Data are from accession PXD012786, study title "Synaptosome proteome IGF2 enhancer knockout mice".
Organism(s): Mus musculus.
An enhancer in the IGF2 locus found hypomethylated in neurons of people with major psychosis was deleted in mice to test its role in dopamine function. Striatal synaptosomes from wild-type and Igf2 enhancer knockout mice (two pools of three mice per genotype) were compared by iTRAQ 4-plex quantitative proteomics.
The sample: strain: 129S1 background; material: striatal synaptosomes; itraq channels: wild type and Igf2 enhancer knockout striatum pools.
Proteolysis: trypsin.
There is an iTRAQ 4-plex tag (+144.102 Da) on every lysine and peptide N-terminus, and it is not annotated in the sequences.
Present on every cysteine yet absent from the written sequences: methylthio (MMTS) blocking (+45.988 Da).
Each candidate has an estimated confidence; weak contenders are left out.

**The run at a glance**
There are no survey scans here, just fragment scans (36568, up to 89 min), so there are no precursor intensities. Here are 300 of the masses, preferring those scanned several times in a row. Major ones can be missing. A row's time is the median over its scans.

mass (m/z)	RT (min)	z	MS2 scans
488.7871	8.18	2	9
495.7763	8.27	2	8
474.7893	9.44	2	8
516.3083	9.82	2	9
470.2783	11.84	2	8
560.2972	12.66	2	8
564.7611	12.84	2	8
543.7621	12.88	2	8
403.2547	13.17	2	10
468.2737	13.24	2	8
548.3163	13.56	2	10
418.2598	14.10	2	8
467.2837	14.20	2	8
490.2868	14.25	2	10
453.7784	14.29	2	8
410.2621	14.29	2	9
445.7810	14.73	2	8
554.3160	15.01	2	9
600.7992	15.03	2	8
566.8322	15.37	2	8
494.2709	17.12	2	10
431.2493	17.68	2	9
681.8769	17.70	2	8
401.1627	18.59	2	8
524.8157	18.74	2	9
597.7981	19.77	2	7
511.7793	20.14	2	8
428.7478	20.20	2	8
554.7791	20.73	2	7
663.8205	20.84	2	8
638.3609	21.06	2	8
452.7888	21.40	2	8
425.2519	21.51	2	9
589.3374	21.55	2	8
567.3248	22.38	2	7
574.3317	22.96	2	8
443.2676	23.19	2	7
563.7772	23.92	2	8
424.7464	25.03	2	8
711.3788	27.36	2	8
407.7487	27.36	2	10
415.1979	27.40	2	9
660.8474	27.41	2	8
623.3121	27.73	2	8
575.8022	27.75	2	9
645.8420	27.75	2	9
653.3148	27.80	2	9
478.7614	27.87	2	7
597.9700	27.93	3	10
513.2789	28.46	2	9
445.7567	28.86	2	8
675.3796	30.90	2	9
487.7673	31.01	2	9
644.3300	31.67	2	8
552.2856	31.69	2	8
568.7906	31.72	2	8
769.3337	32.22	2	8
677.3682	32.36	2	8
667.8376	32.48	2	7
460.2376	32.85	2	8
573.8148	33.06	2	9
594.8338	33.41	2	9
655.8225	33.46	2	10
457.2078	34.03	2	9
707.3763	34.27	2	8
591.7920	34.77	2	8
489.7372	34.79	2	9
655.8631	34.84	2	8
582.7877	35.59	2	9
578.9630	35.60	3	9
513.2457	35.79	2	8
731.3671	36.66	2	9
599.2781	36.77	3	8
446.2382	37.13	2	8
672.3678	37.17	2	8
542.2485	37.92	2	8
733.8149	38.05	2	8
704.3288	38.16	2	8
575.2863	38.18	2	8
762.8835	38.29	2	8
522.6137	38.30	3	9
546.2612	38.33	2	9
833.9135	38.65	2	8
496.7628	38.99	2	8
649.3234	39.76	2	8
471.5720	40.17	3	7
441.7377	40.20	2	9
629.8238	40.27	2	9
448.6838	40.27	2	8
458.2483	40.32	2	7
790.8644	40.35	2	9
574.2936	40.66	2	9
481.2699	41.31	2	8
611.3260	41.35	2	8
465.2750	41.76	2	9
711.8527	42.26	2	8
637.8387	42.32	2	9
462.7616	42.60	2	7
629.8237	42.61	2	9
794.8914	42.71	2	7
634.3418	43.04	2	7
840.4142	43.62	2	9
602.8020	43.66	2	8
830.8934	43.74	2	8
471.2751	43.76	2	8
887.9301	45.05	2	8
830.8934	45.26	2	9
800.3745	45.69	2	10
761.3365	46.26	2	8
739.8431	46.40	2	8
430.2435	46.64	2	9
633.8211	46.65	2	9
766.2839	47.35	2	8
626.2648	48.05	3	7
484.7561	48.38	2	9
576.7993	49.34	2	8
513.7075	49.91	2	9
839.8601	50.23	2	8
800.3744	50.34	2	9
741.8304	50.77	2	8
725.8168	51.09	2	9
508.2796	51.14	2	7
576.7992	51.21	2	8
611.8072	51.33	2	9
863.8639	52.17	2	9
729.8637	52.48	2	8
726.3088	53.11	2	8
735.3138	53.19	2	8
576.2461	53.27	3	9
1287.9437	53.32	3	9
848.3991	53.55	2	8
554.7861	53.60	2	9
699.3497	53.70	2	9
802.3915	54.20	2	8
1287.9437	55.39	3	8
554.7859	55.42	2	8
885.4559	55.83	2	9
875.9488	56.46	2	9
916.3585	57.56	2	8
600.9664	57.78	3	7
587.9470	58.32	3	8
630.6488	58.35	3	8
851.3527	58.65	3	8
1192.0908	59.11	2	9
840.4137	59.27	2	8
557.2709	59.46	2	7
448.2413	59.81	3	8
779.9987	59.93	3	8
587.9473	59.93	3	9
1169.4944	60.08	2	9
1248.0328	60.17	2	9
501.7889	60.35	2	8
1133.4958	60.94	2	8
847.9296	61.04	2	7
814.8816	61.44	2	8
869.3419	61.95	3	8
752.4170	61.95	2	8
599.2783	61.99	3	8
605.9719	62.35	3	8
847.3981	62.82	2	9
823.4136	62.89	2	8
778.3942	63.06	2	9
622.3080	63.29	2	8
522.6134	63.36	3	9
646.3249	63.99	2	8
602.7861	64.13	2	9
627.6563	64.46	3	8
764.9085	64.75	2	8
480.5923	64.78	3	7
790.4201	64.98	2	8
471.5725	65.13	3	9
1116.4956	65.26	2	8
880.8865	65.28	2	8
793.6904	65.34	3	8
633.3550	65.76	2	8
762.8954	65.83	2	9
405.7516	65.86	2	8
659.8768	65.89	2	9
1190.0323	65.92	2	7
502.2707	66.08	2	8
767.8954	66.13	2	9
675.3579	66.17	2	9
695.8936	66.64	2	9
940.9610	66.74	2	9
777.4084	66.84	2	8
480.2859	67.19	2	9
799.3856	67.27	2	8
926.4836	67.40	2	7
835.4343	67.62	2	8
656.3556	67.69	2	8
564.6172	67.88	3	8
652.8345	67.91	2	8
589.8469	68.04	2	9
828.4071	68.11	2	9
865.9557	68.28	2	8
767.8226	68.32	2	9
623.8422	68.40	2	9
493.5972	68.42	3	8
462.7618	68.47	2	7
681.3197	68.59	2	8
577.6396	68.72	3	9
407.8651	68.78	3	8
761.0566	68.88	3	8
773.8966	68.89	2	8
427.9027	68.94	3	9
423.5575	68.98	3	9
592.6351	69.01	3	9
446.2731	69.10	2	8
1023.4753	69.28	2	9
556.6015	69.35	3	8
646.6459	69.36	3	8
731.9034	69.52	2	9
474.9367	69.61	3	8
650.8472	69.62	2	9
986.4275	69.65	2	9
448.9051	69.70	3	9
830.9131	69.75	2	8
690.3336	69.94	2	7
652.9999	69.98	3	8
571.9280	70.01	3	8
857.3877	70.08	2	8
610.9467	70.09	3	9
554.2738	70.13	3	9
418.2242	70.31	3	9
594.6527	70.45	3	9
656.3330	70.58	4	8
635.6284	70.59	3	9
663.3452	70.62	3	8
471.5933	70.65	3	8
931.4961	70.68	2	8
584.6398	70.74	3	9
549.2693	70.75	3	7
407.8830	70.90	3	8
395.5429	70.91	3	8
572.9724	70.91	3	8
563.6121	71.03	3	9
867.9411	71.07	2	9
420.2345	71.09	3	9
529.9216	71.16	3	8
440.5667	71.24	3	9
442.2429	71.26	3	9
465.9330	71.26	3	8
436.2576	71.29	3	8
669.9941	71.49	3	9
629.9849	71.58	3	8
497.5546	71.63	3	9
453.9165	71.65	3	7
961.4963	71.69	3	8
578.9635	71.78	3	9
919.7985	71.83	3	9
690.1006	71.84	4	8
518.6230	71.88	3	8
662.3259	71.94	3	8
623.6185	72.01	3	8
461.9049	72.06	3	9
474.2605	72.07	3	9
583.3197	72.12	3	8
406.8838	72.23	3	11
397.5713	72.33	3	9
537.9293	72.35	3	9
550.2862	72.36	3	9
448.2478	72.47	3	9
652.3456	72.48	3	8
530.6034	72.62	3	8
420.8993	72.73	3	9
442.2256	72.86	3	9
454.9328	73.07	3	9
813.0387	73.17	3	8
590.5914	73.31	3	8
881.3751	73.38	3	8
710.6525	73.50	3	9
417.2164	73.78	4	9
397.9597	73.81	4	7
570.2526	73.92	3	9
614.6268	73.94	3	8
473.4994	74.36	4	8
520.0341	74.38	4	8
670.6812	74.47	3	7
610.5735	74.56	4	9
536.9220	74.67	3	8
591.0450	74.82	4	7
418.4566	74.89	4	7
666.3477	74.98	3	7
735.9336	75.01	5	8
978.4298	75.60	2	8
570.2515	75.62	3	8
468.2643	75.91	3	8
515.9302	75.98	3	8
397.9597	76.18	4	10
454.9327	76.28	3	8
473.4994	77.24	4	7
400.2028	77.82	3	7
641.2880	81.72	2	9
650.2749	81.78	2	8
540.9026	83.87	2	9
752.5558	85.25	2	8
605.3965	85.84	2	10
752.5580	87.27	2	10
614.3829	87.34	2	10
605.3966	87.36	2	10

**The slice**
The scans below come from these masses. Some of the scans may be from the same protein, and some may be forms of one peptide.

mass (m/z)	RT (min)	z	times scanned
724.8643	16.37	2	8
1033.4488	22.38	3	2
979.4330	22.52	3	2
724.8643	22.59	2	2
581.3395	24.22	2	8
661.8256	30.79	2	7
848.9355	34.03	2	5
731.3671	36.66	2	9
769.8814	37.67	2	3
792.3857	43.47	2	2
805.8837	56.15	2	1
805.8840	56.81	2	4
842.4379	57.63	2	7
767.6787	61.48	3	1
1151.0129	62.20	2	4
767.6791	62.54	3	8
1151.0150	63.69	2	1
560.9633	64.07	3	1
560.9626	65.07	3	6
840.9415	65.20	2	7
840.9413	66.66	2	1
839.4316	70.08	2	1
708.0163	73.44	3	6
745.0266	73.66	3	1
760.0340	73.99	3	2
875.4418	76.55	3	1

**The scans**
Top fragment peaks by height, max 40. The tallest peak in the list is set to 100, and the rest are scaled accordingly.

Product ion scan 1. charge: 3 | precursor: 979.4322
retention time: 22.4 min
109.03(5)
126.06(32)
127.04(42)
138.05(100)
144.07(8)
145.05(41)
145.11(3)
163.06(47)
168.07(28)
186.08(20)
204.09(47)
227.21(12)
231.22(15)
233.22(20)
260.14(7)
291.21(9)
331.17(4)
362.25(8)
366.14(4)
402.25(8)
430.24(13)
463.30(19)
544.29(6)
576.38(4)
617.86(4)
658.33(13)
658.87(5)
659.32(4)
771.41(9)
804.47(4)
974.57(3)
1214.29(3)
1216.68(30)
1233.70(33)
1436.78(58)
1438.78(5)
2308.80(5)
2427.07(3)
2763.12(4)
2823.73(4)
Peptide: DAVNN[+1702.5813]ITAK (90%)
Identified fragments: {"HexNAc fragment oxonium": 138.05, "HexNAc fragment oxonium": 144.07, "tag ion": 145.11, "HexNAc-2H2O oxonium": 168.07, "HexNAc-H2O oxonium": 186.08, "HexNAc oxonium": 204.09, "b1": 260.14, "y1": 291.21, "b2": 331.17, "y2": 362.25, "HexHexNAc oxonium": 366.14, "a3": 402.25, "b3": 430.24, "y3": 463.30, "b4": 544.29, "y4": 576.38, "b5": 658.33, "b6": 771.41, "y6": 804.47, "y8": 974.57, "Y0": 1233.70, "Y1": 1436.78}

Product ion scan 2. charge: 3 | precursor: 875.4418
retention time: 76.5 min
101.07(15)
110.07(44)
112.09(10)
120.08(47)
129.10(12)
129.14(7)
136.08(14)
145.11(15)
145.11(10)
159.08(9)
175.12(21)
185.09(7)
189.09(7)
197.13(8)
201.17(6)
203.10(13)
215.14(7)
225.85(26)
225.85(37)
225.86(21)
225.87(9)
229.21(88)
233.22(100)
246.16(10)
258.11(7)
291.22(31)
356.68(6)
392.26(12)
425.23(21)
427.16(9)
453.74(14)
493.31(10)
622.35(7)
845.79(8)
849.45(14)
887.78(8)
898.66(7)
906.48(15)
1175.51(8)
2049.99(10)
Peptide: DDTTPAAAPAPQGLEHGKRPCR via the M+2 peak (40%); alternatively TIRTEEKPETSHCKEDSR (20%)
The evidence is split between these peptides.
Identified fragments for the first candidate: {"imm. H": 110.07, "y1": 175.12, "y5++": 425.23, "y6++": 453.74, "y5": 849.45, "y6": 906.48}

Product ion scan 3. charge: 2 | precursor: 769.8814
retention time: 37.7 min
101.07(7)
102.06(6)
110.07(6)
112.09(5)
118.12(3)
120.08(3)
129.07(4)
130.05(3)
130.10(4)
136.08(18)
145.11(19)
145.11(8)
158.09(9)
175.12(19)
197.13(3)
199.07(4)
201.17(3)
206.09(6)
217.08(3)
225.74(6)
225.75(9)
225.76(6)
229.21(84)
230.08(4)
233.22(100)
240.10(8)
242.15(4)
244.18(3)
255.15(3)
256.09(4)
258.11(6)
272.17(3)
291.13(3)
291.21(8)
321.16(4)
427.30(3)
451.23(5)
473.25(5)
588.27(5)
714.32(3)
Peptide: VNDDGSEQLVYR (90%)
Identified fragments: {"imm. Q": 101.07, "imm. E": 102.06, "imm. R-NH3": 112.09, "imm. Y": 136.08, "tag ion": 145.11, "y1-NH3": 158.09, "y1": 175.12, "b1": 244.18, "y2-NH3": 321.16, "b3": 473.25, "b4": 588.27, "b6-H2O": 714.32}

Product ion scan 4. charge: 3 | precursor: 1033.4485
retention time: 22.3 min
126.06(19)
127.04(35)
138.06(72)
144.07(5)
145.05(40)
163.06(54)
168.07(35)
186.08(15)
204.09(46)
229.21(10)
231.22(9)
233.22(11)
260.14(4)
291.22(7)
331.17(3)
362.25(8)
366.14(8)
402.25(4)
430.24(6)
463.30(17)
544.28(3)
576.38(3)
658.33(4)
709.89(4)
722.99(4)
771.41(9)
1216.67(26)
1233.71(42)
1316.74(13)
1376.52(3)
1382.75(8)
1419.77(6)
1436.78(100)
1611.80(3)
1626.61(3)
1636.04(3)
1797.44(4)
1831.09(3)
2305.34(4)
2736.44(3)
Peptide: DAVNN[+1864.6342]ITAK (90%)
Identified fragments: {"HexNAc fragment oxonium": 138.06, "HexNAc fragment oxonium": 144.07, "HexNAc-2H2O oxonium": 168.07, "HexNAc-H2O oxonium": 186.08, "HexNAc oxonium": 204.09, "b1": 260.14, "y1": 291.22, "b2": 331.17, "y2": 362.25, "HexHexNAc oxonium": 366.14, "a3": 402.25, "b3": 430.24, "y3": 463.30, "b4": 544.28, "y4": 576.38, "b5": 658.33, "b6": 771.41, "Y0": 1233.71, "Y1": 1436.78}

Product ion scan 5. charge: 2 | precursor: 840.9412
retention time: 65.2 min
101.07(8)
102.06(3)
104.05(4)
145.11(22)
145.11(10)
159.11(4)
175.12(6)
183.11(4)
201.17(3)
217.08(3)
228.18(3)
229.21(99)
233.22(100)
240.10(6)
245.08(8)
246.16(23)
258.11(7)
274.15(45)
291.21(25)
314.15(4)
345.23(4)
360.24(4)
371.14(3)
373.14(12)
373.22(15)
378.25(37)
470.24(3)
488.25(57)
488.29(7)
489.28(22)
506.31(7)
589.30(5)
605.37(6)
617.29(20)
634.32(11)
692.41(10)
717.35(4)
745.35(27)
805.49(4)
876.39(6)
Peptide: EVDEQMLSVQSK (99%)
Identified fragments: {"imm. Q": 101.07, "imm. E": 102.06, "imm. M": 104.05, "tag ion": 145.11, "internal DE-CO": 217.08, "internal EQ-H2O": 240.10, "internal DE": 245.08, "a1": 246.16, "internal EQ": 258.11, "b1": 274.15, "y1": 291.21, "a2": 345.23, "y2-H2O": 360.24, "internal DEQ": 373.14, "b2": 373.22, "y2": 378.25, "b3-H2O": 470.24, "b3": 488.25, "y3-H2O": 488.29, "y3-NH3": 489.28, "y3": 506.31, "a4": 589.30, "y4": 605.37, "b4": 617.29, "y5": 692.41, "a5": 717.35, "b5": 745.35, "y6": 805.49, "b6": 876.39}

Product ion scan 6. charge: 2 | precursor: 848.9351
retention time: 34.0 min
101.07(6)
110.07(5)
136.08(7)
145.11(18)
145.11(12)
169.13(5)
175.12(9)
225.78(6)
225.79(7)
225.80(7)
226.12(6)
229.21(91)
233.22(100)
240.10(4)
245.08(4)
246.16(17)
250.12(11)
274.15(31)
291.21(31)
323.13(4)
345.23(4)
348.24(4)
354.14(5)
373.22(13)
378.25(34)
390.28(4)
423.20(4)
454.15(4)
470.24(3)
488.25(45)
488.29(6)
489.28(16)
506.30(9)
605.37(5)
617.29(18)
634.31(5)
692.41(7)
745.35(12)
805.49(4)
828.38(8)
Against scan 5, the neutral mass is about 15.99 Da heavier. The peaks in common include scan 5's b4, b5, y1, y2, y3, y4, y5 and y6.
Peptide: EVDEQM[+15.9949]LSVQSK (99%)
Identified fragments: {"imm. Q": 101.07, "tag ion": 145.11, "internal DE": 245.08, "a1": 246.16, "b1": 274.15, "y1": 291.21, "a2": 345.23, "b2": 373.22, "y2": 378.25, "b3-H2O": 470.24, "b3": 488.25, "y3-H2O": 488.29, "y3-NH3": 489.28, "y3": 506.30, "y4": 605.37, "b4": 617.29, "y5": 692.41, "b5": 745.35, "y6": 805.49, "b6-CH4SO": 828.38}

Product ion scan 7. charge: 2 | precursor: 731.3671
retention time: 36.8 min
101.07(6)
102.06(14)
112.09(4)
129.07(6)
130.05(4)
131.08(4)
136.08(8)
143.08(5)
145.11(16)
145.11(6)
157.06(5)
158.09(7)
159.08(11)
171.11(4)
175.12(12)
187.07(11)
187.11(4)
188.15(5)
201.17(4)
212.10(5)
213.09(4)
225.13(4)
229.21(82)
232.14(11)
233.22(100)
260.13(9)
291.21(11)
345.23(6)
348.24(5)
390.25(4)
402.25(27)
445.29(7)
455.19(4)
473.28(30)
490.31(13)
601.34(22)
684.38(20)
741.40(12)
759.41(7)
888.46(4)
Peptide: SLGAQTGEAAASSAP (99%)
Identified fragments: {"imm. Q": 101.07, "imm. E": 102.06, "tag ion": 145.11, "y2": 187.11, "b1": 232.14, "b2": 345.23, "b3": 402.25, "a4": 445.29, "b4": 473.28, "b5": 601.34, "b6-H2O": 684.38, "b7-H2O": 741.40, "b7": 759.41, "b8": 888.46}

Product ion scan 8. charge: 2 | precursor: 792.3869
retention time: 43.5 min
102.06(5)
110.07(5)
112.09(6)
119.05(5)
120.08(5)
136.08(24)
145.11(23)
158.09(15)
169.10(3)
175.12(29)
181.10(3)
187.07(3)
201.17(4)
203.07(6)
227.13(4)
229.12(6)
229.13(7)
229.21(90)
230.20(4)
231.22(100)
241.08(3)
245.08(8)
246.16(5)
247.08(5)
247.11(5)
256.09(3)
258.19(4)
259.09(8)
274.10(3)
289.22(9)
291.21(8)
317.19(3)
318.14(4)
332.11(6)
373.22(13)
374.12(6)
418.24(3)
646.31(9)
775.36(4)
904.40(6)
Peptide: LDASDEEVYTAAR (99%)
Identified fragments: {"imm. E": 102.06, "imm. R-NH3": 112.09, "imm. Y": 136.08, "tag ion": 145.11, "y1-NH3": 158.09, "y1": 175.12, "y2-NH3": 229.13, "a1": 230.20, "y2": 246.16, "internal DAS-H2O": 256.09, "b1": 258.19, "internal DAS": 274.10, "y3": 317.19, "internal SDE": 332.11, "b2": 373.22, "internal DEE": 374.12, "y4": 418.24, "b5": 646.31, "b6": 775.36, "b7": 904.40}

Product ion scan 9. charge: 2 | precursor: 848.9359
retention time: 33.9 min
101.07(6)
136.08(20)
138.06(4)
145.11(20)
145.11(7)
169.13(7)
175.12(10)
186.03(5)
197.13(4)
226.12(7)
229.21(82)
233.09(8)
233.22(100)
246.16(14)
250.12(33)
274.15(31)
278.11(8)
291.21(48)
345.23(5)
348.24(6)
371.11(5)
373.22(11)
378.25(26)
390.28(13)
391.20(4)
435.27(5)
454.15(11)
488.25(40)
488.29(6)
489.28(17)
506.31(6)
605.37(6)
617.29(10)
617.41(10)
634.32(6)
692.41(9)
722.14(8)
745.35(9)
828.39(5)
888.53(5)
The same precursor as scan 6 and at about the same time. Shared peaks include that scan's b3, b4, b5, y1, y2, y3, y4 and y5.
Peptide: EVDEQM[+15.9949]LSVQSK (99%)
Identified fragments: {"imm. Q": 101.07, "tag ion": 145.11, "a1": 246.16, "b1": 274.15, "y1": 291.21, "a2": 345.23, "b2": 373.22, "y2": 378.25, "b3": 488.25, "y3-H2O": 488.29, "y3-NH3": 489.28, "y3": 506.31, "y4": 605.37, "b4": 617.29, "y5": 692.41, "b5": 745.35, "b6-CH4SO": 828.39, "y7-CH4SO": 888.53}

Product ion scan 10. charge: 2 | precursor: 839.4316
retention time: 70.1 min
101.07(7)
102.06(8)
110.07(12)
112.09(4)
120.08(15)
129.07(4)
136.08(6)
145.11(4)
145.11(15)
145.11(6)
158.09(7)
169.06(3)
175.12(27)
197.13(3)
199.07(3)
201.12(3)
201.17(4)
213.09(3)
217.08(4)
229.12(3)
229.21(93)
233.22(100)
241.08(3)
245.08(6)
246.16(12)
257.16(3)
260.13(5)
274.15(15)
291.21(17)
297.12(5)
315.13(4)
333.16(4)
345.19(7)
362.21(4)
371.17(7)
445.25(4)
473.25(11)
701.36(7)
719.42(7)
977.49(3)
Peptide: EAQLDEEGQFLVR (99%)
Identified fragments: {"imm. Q": 101.07, "imm. E": 102.06, "imm. R-NH3": 112.09, "imm. F": 120.08, "tag ion": 145.11, "y1-NH3": 158.09, "y1": 175.12, "a1": 246.16, "y2-NH3": 257.16, "b1": 274.15, "internal EGQ-H2O": 297.12, "internal EGQ": 315.13, "internal GQF": 333.16, "b2": 345.19, "a3": 445.25, "b3": 473.25, "b5": 701.36, "y6": 719.42}

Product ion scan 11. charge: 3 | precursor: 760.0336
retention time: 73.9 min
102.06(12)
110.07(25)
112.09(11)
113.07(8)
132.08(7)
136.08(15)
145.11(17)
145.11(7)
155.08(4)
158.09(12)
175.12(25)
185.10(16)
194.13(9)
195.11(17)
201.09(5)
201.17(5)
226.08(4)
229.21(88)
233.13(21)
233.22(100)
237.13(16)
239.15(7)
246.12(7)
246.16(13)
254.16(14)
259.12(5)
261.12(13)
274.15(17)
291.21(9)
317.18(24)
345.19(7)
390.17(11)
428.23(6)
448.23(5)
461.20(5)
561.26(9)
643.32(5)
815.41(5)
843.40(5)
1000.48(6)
Peptide: EATDPRPYEAENAIESWR (90%)
Identified fragments: {"imm. E": 102.06, "imm. R-NH3": 112.09, "imm. Y": 136.08, "tag ion": 145.11, "y1-NH3": 158.09, "y1": 175.12, "a1": 246.16, "b1": 274.15, "b2": 345.19, "b3-H2O": 428.23, "y3": 448.23, "b4": 561.26}

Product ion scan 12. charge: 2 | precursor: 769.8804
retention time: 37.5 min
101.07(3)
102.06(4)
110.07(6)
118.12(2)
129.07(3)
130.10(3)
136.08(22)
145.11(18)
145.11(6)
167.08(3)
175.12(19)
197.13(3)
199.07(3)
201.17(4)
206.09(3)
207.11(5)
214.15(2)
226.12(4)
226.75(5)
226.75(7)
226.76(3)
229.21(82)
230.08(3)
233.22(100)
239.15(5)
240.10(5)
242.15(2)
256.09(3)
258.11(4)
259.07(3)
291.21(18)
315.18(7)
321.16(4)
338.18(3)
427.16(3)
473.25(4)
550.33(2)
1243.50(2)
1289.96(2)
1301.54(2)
Peptide: VNDDGSEQLVYR (90%)
Identified fragments: {"imm. Q": 101.07, "imm. E": 102.06, "imm. Y": 136.08, "tag ion": 145.11, "y1": 175.12, "y2-NH3": 321.16, "y2": 338.18, "b3": 473.25, "y4": 550.33}

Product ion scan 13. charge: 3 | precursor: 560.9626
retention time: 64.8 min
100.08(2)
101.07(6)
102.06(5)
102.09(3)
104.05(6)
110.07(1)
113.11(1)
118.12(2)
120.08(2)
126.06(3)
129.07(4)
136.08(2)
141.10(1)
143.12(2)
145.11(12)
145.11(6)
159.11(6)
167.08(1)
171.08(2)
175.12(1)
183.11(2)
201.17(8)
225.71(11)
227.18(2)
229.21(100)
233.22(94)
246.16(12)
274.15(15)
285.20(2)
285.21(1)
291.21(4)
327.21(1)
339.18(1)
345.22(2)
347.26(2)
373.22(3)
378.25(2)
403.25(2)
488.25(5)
Same neutral mass as scan 5, in a different charge state and at about the same time. Shared peaks include scan 5's b1, b2, b3, y1 and y2.
Peptide: EVDEQMLSVQSK (98%)
Identified fragments: {"imm. Q": 101.07, "imm. E": 102.06, "imm. M": 104.05, "tag ion": 145.11, "a1": 246.16, "b1": 274.15, "y1": 291.21, "a2": 345.22, "b2": 373.22, "y2": 378.25, "y6++": 403.25, "b3": 488.25}

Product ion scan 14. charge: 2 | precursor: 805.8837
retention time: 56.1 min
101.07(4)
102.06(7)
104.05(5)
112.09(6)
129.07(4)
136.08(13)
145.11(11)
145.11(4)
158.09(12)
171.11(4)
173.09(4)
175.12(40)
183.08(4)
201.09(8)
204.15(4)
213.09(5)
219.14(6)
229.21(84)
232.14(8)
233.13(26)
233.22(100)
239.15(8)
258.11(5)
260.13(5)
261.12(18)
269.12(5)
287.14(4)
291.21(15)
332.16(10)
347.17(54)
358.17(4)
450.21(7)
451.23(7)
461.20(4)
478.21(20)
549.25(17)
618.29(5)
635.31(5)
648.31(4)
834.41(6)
Peptide: SDMAVEAGAPYAER (99%)
Identified fragments: {"imm. E": 102.06, "imm. M": 104.05, "imm. R-NH3": 112.09, "imm. Y": 136.08, "tag ion": 145.11, "y1-NH3": 158.09, "y1": 175.12, "a1": 204.15, "b1": 232.14, "internal EAG": 258.11, "y2-NH3": 287.14, "internal APY": 332.16, "b2": 347.17, "y3-NH3": 358.17, "a3": 450.21, "internal PYAE": 461.20, "b3": 478.21, "b4": 549.25, "y5-NH3": 618.29, "y5": 635.31, "b5": 648.31, "y8": 834.41}

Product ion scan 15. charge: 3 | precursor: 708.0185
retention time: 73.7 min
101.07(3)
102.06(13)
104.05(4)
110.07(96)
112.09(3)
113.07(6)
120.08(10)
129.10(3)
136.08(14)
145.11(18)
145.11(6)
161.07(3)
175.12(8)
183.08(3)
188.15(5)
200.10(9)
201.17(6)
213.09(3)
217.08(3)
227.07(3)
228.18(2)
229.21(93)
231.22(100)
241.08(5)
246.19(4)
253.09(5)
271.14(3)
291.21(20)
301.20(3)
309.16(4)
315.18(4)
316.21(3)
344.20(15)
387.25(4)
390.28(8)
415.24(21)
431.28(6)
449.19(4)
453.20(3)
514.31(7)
Peptide: AQAVLEEDHYGMEDVK (50%)
Identified fragments: {"imm. Q": 101.07, "imm. E": 102.06, "imm. M": 104.05, "imm. H": 110.07, "imm. Y": 136.08, "tag ion": 145.11, "a1": 188.15, "y1": 291.21, "a2": 316.21, "b2": 344.20, "a3": 387.25, "y2": 390.28, "b3": 415.24, "b4": 514.31}

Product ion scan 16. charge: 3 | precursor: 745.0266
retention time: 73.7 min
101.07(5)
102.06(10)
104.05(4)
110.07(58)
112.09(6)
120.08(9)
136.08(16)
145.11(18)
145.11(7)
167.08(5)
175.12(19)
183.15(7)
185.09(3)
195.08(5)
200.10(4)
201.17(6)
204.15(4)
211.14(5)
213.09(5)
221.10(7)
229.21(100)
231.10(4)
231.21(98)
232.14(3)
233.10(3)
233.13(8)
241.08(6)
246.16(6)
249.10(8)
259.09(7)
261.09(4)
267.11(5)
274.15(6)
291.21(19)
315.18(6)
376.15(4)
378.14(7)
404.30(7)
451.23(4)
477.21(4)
Peptide: EPYDSDNPQHEEMLLK (60%)
Identified fragments: {"imm. Q": 101.07, "imm. E": 102.06, "imm. M": 104.05, "imm. H": 110.07, "imm. Y": 136.08, "tag ion": 145.11, "a1": 246.16, "b1": 274.15, "y1": 291.21, "internal PYD": 376.15, "y2": 404.30}

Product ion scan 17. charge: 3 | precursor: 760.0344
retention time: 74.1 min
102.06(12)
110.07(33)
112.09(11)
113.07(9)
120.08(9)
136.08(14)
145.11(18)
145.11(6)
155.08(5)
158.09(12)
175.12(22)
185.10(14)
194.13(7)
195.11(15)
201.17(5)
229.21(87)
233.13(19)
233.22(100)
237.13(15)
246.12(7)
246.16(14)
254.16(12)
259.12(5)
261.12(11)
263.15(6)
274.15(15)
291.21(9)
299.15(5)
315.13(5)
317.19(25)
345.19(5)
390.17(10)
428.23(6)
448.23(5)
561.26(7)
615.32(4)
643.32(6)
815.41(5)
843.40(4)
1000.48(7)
Same precursor as scan 11 and at about the same time. Shared peaks include scan 11's b1, b2, b4, y1 and y3.
Peptide: EATDPRPYEAENAIESWR (90%)
Identified fragments: {"imm. E": 102.06, "imm. R-NH3": 112.09, "imm. Y": 136.08, "tag ion": 145.11, "y1-NH3": 158.09, "y1": 175.12, "a1": 246.16, "b1": 274.15, "internal AEN": 315.13, "a2": 317.19, "b2": 345.19, "internal PYE": 390.17, "b3-H2O": 428.23, "y3": 448.23, "b4": 561.26, "internal PRPYE": 643.32}

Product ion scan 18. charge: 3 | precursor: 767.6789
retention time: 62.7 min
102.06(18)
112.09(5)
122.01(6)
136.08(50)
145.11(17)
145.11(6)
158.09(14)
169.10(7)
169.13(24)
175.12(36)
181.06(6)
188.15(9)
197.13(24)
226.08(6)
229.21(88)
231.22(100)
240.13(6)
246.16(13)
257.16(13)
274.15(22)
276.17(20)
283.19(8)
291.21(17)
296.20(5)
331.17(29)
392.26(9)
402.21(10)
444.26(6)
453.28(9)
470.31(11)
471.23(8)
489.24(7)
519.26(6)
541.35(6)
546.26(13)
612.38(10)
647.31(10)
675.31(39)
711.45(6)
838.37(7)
Peptide: EQSGEYECSASNDVAAPVVR (99%)
Identified fragments: {"imm. E": 102.06, "imm. R-NH3": 112.09, "imm. Y": 136.08, "tag ion": 145.11, "y1-NH3": 158.09, "y1": 175.12, "internal AAP": 240.13, "a1": 246.16, "y2-NH3": 257.16, "b1": 274.15, "internal PVV": 296.20, "b2": 402.21, "y4-NH3": 453.28, "y4": 470.31, "b3-H2O": 471.23, "b3": 489.24, "y5": 541.35, "b4": 546.26, "y6": 612.38, "a5": 647.31, "b5": 675.31, "y7": 711.45, "b6": 838.37}

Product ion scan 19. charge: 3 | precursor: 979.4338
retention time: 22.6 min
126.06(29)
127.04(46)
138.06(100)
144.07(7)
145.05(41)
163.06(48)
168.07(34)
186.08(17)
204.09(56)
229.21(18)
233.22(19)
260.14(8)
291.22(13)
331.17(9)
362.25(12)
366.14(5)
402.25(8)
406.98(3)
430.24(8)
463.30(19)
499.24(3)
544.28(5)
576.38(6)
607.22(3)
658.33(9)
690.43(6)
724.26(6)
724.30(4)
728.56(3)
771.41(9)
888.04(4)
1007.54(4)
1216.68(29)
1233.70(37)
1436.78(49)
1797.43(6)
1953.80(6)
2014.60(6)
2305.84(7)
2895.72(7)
Peptide: DAVNN[+1702.5813]ITAK (90%)
Identified fragments: {"HexNAc fragment oxonium": 138.06, "HexNAc fragment oxonium": 144.07, "HexNAc-2H2O oxonium": 168.07, "HexNAc-H2O oxonium": 186.08, "HexNAc oxonium": 204.09, "b1": 260.14, "y1": 291.22, "b2": 331.17, "y2": 362.25, "HexHexNAc oxonium": 366.14, "a3": 402.25, "b3": 430.24, "y3": 463.30, "b4": 544.28, "y4": 576.38, "b5": 658.33, "y5": 690.43, "b6": 771.41, "Y0": 1233.70, "Y1": 1436.78}

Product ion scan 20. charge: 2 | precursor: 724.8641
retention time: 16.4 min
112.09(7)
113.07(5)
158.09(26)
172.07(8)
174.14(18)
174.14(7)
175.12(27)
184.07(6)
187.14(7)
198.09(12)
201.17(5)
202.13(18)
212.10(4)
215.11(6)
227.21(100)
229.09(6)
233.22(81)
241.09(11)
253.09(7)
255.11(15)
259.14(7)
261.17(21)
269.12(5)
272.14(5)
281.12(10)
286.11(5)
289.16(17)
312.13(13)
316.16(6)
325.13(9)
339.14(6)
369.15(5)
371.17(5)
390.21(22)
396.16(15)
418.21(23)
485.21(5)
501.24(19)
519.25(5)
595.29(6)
Peptide: GSETLGGGGGGAAGTR (90%)
Identified fragments: {"imm. R-NH3": 112.09, "y1-NH3": 158.09, "internal GGG": 172.07, "a1": 174.14, "y1": 175.12, "b1": 202.13, "internal GGGG": 229.09, "y2-NH3": 259.14, "a2": 261.17, "b2": 289.16, "y3-NH3": 316.16, "a3": 390.21, "b3": 418.21, "b4-H2O": 501.24, "b4": 519.25}

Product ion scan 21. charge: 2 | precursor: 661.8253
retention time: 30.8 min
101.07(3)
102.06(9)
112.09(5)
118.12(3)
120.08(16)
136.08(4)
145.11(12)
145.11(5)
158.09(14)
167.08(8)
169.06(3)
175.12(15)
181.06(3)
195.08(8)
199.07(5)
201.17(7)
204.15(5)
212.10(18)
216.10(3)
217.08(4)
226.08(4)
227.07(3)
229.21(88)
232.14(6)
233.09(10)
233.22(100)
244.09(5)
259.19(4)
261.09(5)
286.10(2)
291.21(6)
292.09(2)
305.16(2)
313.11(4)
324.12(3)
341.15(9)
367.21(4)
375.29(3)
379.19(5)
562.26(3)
Peptide: SSENPNEVFR (90%)
Identified fragments: {"imm. E": 102.06, "imm. R-NH3": 112.09, "imm. F": 120.08, "tag ion": 145.11, "y1-NH3": 158.09, "y1": 175.12, "a1": 204.15, "b1": 232.14, "y2-NH3": 305.16, "b4": 562.26}

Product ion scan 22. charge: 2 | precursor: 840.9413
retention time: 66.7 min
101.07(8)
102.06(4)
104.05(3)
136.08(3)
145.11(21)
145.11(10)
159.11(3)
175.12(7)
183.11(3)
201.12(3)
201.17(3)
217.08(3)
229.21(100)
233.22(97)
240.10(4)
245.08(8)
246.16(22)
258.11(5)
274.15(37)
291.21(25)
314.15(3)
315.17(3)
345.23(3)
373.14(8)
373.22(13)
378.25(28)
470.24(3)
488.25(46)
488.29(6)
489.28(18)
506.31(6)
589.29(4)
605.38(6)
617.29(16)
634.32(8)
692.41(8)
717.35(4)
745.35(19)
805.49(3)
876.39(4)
Same precursor as scan 5. The peaks in common include that scan's b5, b6, y1, y2, y3, y4, y5 and y6.
Peptide: EVDEQMLSVQSK (99%)
Identified fragments: {"imm. Q": 101.07, "imm. E": 102.06, "imm. M": 104.05, "tag ion": 145.11, "internal LS-H2O": 183.11, "internal LS": 201.12, "internal DE-CO": 217.08, "internal EQ-H2O": 240.10, "internal DE": 245.08, "a1": 246.16, "internal EQ": 258.11, "b1": 274.15, "y1": 291.21, "internal SVQ": 315.17, "a2": 345.23, "internal DEQ": 373.14, "b2": 373.22, "y2": 378.25, "b3-H2O": 470.24, "b3": 488.25, "y3-H2O": 488.29, "y3-NH3": 489.28, "y3": 506.31, "a4": 589.29, "y4": 605.38, "b4": 617.29, "y5": 692.41, "a5": 717.35, "b5": 745.35, "y6": 805.49, "b6": 876.39}

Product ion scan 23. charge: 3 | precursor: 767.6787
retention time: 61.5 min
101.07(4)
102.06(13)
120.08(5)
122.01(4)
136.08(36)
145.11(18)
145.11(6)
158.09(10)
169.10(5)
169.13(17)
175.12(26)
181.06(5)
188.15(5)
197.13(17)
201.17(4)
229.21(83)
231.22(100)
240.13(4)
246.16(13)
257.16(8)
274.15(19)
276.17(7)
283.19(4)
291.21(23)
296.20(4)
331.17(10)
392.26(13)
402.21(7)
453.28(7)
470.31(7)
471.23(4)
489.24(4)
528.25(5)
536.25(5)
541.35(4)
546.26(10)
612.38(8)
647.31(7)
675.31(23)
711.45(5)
Same precursor as scan 18. Recurring here: scan 18's b3, b4, b5, y1, y4, y5, y6 and y7.
Peptide: EQSGEYECSASNDVAAPVVR (99%)
Identified fragments: {"imm. Q": 101.07, "imm. E": 102.06, "imm. Y": 136.08, "tag ion": 145.11, "y1-NH3": 158.09, "y1": 175.12, "internal AAP": 240.13, "a1": 246.16, "y2-NH3": 257.16, "b1": 274.15, "internal PVV": 296.20, "b2": 402.21, "y4-NH3": 453.28, "y4": 470.31, "b3-H2O": 471.23, "b3": 489.24, "b4-H2O": 528.25, "y5": 541.35, "b4": 546.26, "y6": 612.38, "a5": 647.31, "b5": 675.31, "y7": 711.45}

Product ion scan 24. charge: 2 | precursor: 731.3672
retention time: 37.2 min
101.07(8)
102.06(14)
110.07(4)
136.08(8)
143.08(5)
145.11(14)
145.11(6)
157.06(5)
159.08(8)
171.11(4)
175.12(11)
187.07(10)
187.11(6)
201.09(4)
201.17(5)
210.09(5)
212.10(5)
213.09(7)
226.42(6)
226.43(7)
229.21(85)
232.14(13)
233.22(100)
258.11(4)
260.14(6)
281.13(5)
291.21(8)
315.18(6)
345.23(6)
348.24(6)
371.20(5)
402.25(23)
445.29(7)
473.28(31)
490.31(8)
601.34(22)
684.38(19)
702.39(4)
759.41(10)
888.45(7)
The same precursor as scan 7 and at about the same time. The peaks in common include that scan's b1, b2, b3, b4, b5, b7, b8 and y2.
Peptide: SLGAQTGEAAASSAP (99%)
Identified fragments: {"imm. Q": 101.07, "imm. E": 102.06, "tag ion": 145.11, "y2": 187.11, "b1": 232.14, "internal GEA": 258.11, "b2": 345.23, "b3": 402.25, "a4": 445.29, "b4": 473.28, "b5": 601.34, "b6-H2O": 684.38, "b6": 702.39, "b7": 759.41, "b8": 888.45}

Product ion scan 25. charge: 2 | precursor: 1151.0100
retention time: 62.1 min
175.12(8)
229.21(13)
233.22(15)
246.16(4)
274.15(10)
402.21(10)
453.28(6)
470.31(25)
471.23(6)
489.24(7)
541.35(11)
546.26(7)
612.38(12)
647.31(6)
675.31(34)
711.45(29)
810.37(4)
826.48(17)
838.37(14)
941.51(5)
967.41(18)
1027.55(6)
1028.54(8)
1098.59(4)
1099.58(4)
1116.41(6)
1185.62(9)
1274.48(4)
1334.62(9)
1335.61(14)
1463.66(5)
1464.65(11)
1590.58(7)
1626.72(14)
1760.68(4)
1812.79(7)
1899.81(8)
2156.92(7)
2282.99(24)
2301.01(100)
Same neutral mass as scan 23, at another charge. Recurring here: that scan's b3, b4, b5, y1, y4, y5, y6 and y7.
Peptide: EQSGEYECSASNDVAAPVVR (90%)
Identified fragments: {"y1": 175.12, "a1": 246.16, "b1": 274.15, "b2": 402.21, "y4-NH3": 453.28, "y4": 470.31, "b3-H2O": 471.23, "b3": 489.24, "y5": 541.35, "b4": 546.26, "y6": 612.38, "a5": 647.31, "b5": 675.31, "y7": 711.45, "a6": 810.37, "y8": 826.48, "b6": 838.37, "b7": 967.41, "y10": 1027.55, "y11": 1098.59, "b8": 1116.41, "y12": 1185.62, "b10": 1274.48, "y13": 1334.62, "y13 isotope": 1335.61, "y14": 1463.66, "b13": 1590.58, "y15": 1626.72, "b15": 1760.68, "y17": 1812.79, "y18": 1899.81, "precursor": 2301.01}

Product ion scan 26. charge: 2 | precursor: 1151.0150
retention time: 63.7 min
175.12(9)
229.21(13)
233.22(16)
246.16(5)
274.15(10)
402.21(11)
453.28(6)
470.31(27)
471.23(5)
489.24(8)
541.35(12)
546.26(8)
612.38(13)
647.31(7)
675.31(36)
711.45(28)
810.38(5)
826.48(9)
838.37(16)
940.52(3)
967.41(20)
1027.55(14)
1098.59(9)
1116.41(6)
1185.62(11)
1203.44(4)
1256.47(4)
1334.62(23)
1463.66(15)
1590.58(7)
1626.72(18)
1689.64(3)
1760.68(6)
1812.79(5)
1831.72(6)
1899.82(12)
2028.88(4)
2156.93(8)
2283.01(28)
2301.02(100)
Same neutral mass as scan 18, in a different charge state. Recurring here: that scan's b4, b5, b6, y1, y4, y5, y6 and y7.
Peptide: EQSGEYECSASNDVAAPVVR (99%)
Identified fragments: {"y1": 175.12, "a1": 246.16, "b1": 274.15, "b2": 402.21, "y4-NH3": 453.28, "y4": 470.31, "b3-H2O": 471.23, "b3": 489.24, "y5": 541.35, "b4": 546.26, "y6": 612.38, "a5": 647.31, "b5": 675.31, "y7": 711.45, "a6": 810.38, "y8": 826.48, "b6": 838.37, "y9": 940.52, "b7": 967.41, "y10": 1027.55, "y11": 1098.59, "b8": 1116.41, "y12": 1185.62, "b9": 1203.44, "b10-H2O": 1256.47, "y13": 1334.62, "y14": 1463.66, "b13": 1590.58, "y15": 1626.72, "b14": 1689.64, "b15": 1760.68, "y17": 1812.79, "b16": 1831.72, "y18": 1899.82, "precursor": 2301.02}

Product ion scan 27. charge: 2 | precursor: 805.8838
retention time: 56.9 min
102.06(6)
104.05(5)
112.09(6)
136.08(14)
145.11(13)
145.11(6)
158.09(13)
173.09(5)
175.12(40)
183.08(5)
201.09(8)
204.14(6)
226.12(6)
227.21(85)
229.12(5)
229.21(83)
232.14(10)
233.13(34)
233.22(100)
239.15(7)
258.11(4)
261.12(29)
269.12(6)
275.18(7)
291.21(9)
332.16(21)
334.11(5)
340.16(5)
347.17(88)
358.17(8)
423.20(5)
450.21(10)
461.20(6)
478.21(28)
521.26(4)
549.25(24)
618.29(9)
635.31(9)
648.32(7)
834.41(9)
Same precursor as scan 14. The peaks in common include that scan's b1, b2, b3, b4, b5, y1, y5 and y8.
Peptide: SDMAVEAGAPYAER (99%)
Identified fragments: {"imm. E": 102.06, "imm. M": 104.05, "imm. R-NH3": 112.09, "imm. Y": 136.08, "tag ion": 145.11, "y1-NH3": 158.09, "y1": 175.12, "a1": 204.14, "internal GAP": 226.12, "b1": 232.14, "internal EAG": 258.11, "internal APY": 332.16, "b2": 347.17, "y3-NH3": 358.17, "a3": 450.21, "internal PYAE": 461.20, "b3": 478.21, "a4": 521.26, "b4": 549.25, "y5-NH3": 618.29, "y5": 635.31, "b5": 648.32, "y8": 834.41}

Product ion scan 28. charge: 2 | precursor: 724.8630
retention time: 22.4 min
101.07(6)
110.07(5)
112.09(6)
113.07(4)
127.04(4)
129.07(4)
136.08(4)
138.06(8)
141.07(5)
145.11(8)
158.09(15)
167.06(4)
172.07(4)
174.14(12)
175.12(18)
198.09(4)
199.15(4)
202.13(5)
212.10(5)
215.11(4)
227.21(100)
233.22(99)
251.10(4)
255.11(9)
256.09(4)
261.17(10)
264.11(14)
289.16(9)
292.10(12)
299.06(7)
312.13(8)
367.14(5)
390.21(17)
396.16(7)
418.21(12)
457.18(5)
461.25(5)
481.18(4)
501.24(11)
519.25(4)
The same precursor as scan 20, but 6 min later. The peaks in common include that scan's b1, b2, b3, b4 and y1.
Peptide: GSETLGGGGGGAAGTR (90%)
Identified fragments: {"imm. R-NH3": 112.09, "tag ion": 145.11, "y1-NH3": 158.09, "internal GGG": 172.07, "a1": 174.14, "y1": 175.12, "b1": 202.13, "a2": 261.17, "b2": 289.16, "a3": 390.21, "b3": 418.21, "b4-H2O": 501.24, "b4": 519.25}

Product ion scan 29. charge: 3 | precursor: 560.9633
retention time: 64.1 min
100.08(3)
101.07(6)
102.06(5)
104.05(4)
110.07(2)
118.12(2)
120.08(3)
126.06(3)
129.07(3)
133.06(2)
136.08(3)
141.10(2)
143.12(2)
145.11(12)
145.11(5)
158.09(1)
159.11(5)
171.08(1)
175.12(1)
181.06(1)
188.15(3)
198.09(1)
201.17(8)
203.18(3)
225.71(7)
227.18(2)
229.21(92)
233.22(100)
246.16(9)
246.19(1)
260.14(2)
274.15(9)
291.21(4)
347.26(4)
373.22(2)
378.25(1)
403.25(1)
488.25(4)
The same neutral mass as scan 22, in a different charge state, but 3 min earlier. Recurring here: scan 22's b1, b2, b3, y1 and y2.
Peptide: EVDEQMLSVQSK (90%)
Identified fragments: {"imm. Q": 101.07, "imm. E": 102.06, "imm. M": 104.05, "tag ion": 145.11, "a1": 246.16, "b1": 274.15, "y1": 291.21, "b2": 373.22, "y2": 378.25, "y6++": 403.25, "b3": 488.25}

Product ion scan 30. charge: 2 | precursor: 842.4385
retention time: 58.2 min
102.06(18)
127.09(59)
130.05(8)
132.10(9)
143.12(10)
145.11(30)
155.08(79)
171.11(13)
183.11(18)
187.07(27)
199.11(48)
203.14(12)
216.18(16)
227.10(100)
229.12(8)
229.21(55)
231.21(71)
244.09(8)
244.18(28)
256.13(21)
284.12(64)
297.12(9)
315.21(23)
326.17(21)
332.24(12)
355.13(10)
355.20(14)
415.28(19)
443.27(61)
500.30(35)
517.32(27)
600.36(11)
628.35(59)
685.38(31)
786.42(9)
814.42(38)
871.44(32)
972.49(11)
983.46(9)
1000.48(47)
Peptide: VAQGQGEGEVGPEVAL (99%)
Identified fragments: {"imm. E": 102.06, "y1": 132.10, "tag ion": 145.11, "y2": 203.14, "a1": 216.18, "internal GEG": 244.09, "b1": 244.18, "internal GPE": 284.12, "b2": 315.21, "internal PEV": 326.17, "a3": 415.28, "b3": 443.27, "b4": 500.30, "a5": 600.36, "b5": 628.35, "b6": 685.38, "a7": 786.42, "b7": 814.42, "b8": 871.44, "a9": 972.49, "b9-NH3": 983.46, "b9": 1000.48}

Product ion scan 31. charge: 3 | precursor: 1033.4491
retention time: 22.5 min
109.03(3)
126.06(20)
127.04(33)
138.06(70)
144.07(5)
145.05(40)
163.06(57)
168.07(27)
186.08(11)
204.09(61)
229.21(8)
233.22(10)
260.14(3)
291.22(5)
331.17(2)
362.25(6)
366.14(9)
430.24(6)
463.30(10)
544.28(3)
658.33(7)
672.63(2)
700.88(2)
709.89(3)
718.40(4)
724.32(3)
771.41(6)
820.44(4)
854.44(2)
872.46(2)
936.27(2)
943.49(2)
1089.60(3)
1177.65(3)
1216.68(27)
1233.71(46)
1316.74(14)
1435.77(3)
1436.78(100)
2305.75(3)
Peptide: DAVNN[+1864.6342]ITAK (90%)
Identified fragments: {"HexNAc fragment oxonium": 138.06, "HexNAc fragment oxonium": 144.07, "HexNAc-2H2O oxonium": 168.07, "HexNAc-H2O oxonium": 186.08, "HexNAc oxonium": 204.09, "b1": 260.14, "y1": 291.22, "b2": 331.17, "y2": 362.25, "HexHexNAc oxonium": 366.14, "b3": 430.24, "y3": 463.30, "b4": 544.28, "b5": 658.33, "b6": 771.41, "Y2++": 820.44, "b7-H2O": 854.44, "b7": 872.46, "b8": 943.49, "Y0": 1233.71, "Y1": 1436.78}

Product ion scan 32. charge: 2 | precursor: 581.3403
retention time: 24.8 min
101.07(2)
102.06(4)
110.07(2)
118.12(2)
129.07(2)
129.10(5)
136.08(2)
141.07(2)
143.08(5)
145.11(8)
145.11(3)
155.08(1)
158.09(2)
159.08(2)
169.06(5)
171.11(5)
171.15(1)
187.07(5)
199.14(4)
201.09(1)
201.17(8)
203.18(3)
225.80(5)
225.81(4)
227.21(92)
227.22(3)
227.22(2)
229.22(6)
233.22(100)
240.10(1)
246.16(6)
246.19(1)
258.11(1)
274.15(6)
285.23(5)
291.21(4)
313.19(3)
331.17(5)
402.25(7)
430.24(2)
Peptide: no peptide assigned

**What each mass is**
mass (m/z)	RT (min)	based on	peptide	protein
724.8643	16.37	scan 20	GSETLGGGGGGAAGTR	Slc6a11
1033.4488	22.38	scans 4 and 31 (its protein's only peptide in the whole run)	DAVNN[+1864.6342]ITAK	Cacna2d1 (rests on one peptide)
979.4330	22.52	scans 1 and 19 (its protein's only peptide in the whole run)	DAVNN[+1702.5813]ITAK	Cacna2d1 (rests on one peptide)
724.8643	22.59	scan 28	GSETLGGGGGGAAGTR	Slc6a11
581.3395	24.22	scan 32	unknown	-
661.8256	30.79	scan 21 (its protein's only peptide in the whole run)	SSENPNEVFR	Usp5 (rests on one peptide)
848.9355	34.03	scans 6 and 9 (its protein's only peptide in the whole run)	EVDEQM[+15.9949]LSVQSK	Tubb4a (rests on one peptide)
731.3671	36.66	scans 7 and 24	SLGAQTGEAAASSAP	Cpne7
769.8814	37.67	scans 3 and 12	VNDDGSEQLVYR	Cpne7
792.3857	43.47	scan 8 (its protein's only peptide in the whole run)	LDASDEEVYTAAR	Abcb8 (rests on one peptide)
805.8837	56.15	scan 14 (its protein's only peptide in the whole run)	SDMAVEAGAPYAER	Igsf8 (rests on one peptide)
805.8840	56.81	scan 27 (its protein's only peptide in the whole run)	SDMAVEAGAPYAER	Igsf8 (rests on one peptide)
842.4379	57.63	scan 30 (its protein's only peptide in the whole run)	VAQGQGEGEVGPEVAL	Ndufb7 (rests on one peptide)
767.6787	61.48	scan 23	EQSGEYECSASNDVAAPVVR	Ntm
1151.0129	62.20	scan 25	EQSGEYECSASNDVAAPVVR	Ntm
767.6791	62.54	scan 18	EQSGEYECSASNDVAAPVVR	Ntm
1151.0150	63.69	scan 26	EQSGEYECSASNDVAAPVVR	Ntm
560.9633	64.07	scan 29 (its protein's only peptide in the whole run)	EVDEQMLSVQSK	Tubb4a (rests on one peptide)
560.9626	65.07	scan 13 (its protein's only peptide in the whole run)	EVDEQMLSVQSK	Tubb4a (rests on one peptide)
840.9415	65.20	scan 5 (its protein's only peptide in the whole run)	EVDEQMLSVQSK	Tubb4a (rests on one peptide)
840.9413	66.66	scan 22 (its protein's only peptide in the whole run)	EVDEQMLSVQSK	Tubb4a (rests on one peptide)
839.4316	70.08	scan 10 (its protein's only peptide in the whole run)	EAQLDEEGQFLVR	Gucy1b1 (rests on one peptide)
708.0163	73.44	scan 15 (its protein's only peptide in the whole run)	AQAVLEEDHYGMEDVK (only a guess)	Lonp1, if the peptide is right (rests on one peptide)
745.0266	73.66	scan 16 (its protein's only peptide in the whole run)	EPYDSDNPQHEEMLLK (uncertain)	Elmod1, if the peptide is right (rests on one peptide)
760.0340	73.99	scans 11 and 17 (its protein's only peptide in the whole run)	EATDPRPYEAENAIESWR	Capza2 (rests on one peptide)
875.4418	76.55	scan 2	DDTTPAAAPAPQGLEHGKRPCR via the M+2 peak (only a guess)	Gfer, if the peptide is right

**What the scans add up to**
- Scans 3, 7, 12 and 24: 2 peptides of Copine-7 (Cpne7, Q0VE82). These scans cover residues 182-193 and 543-557 of its 557 residues.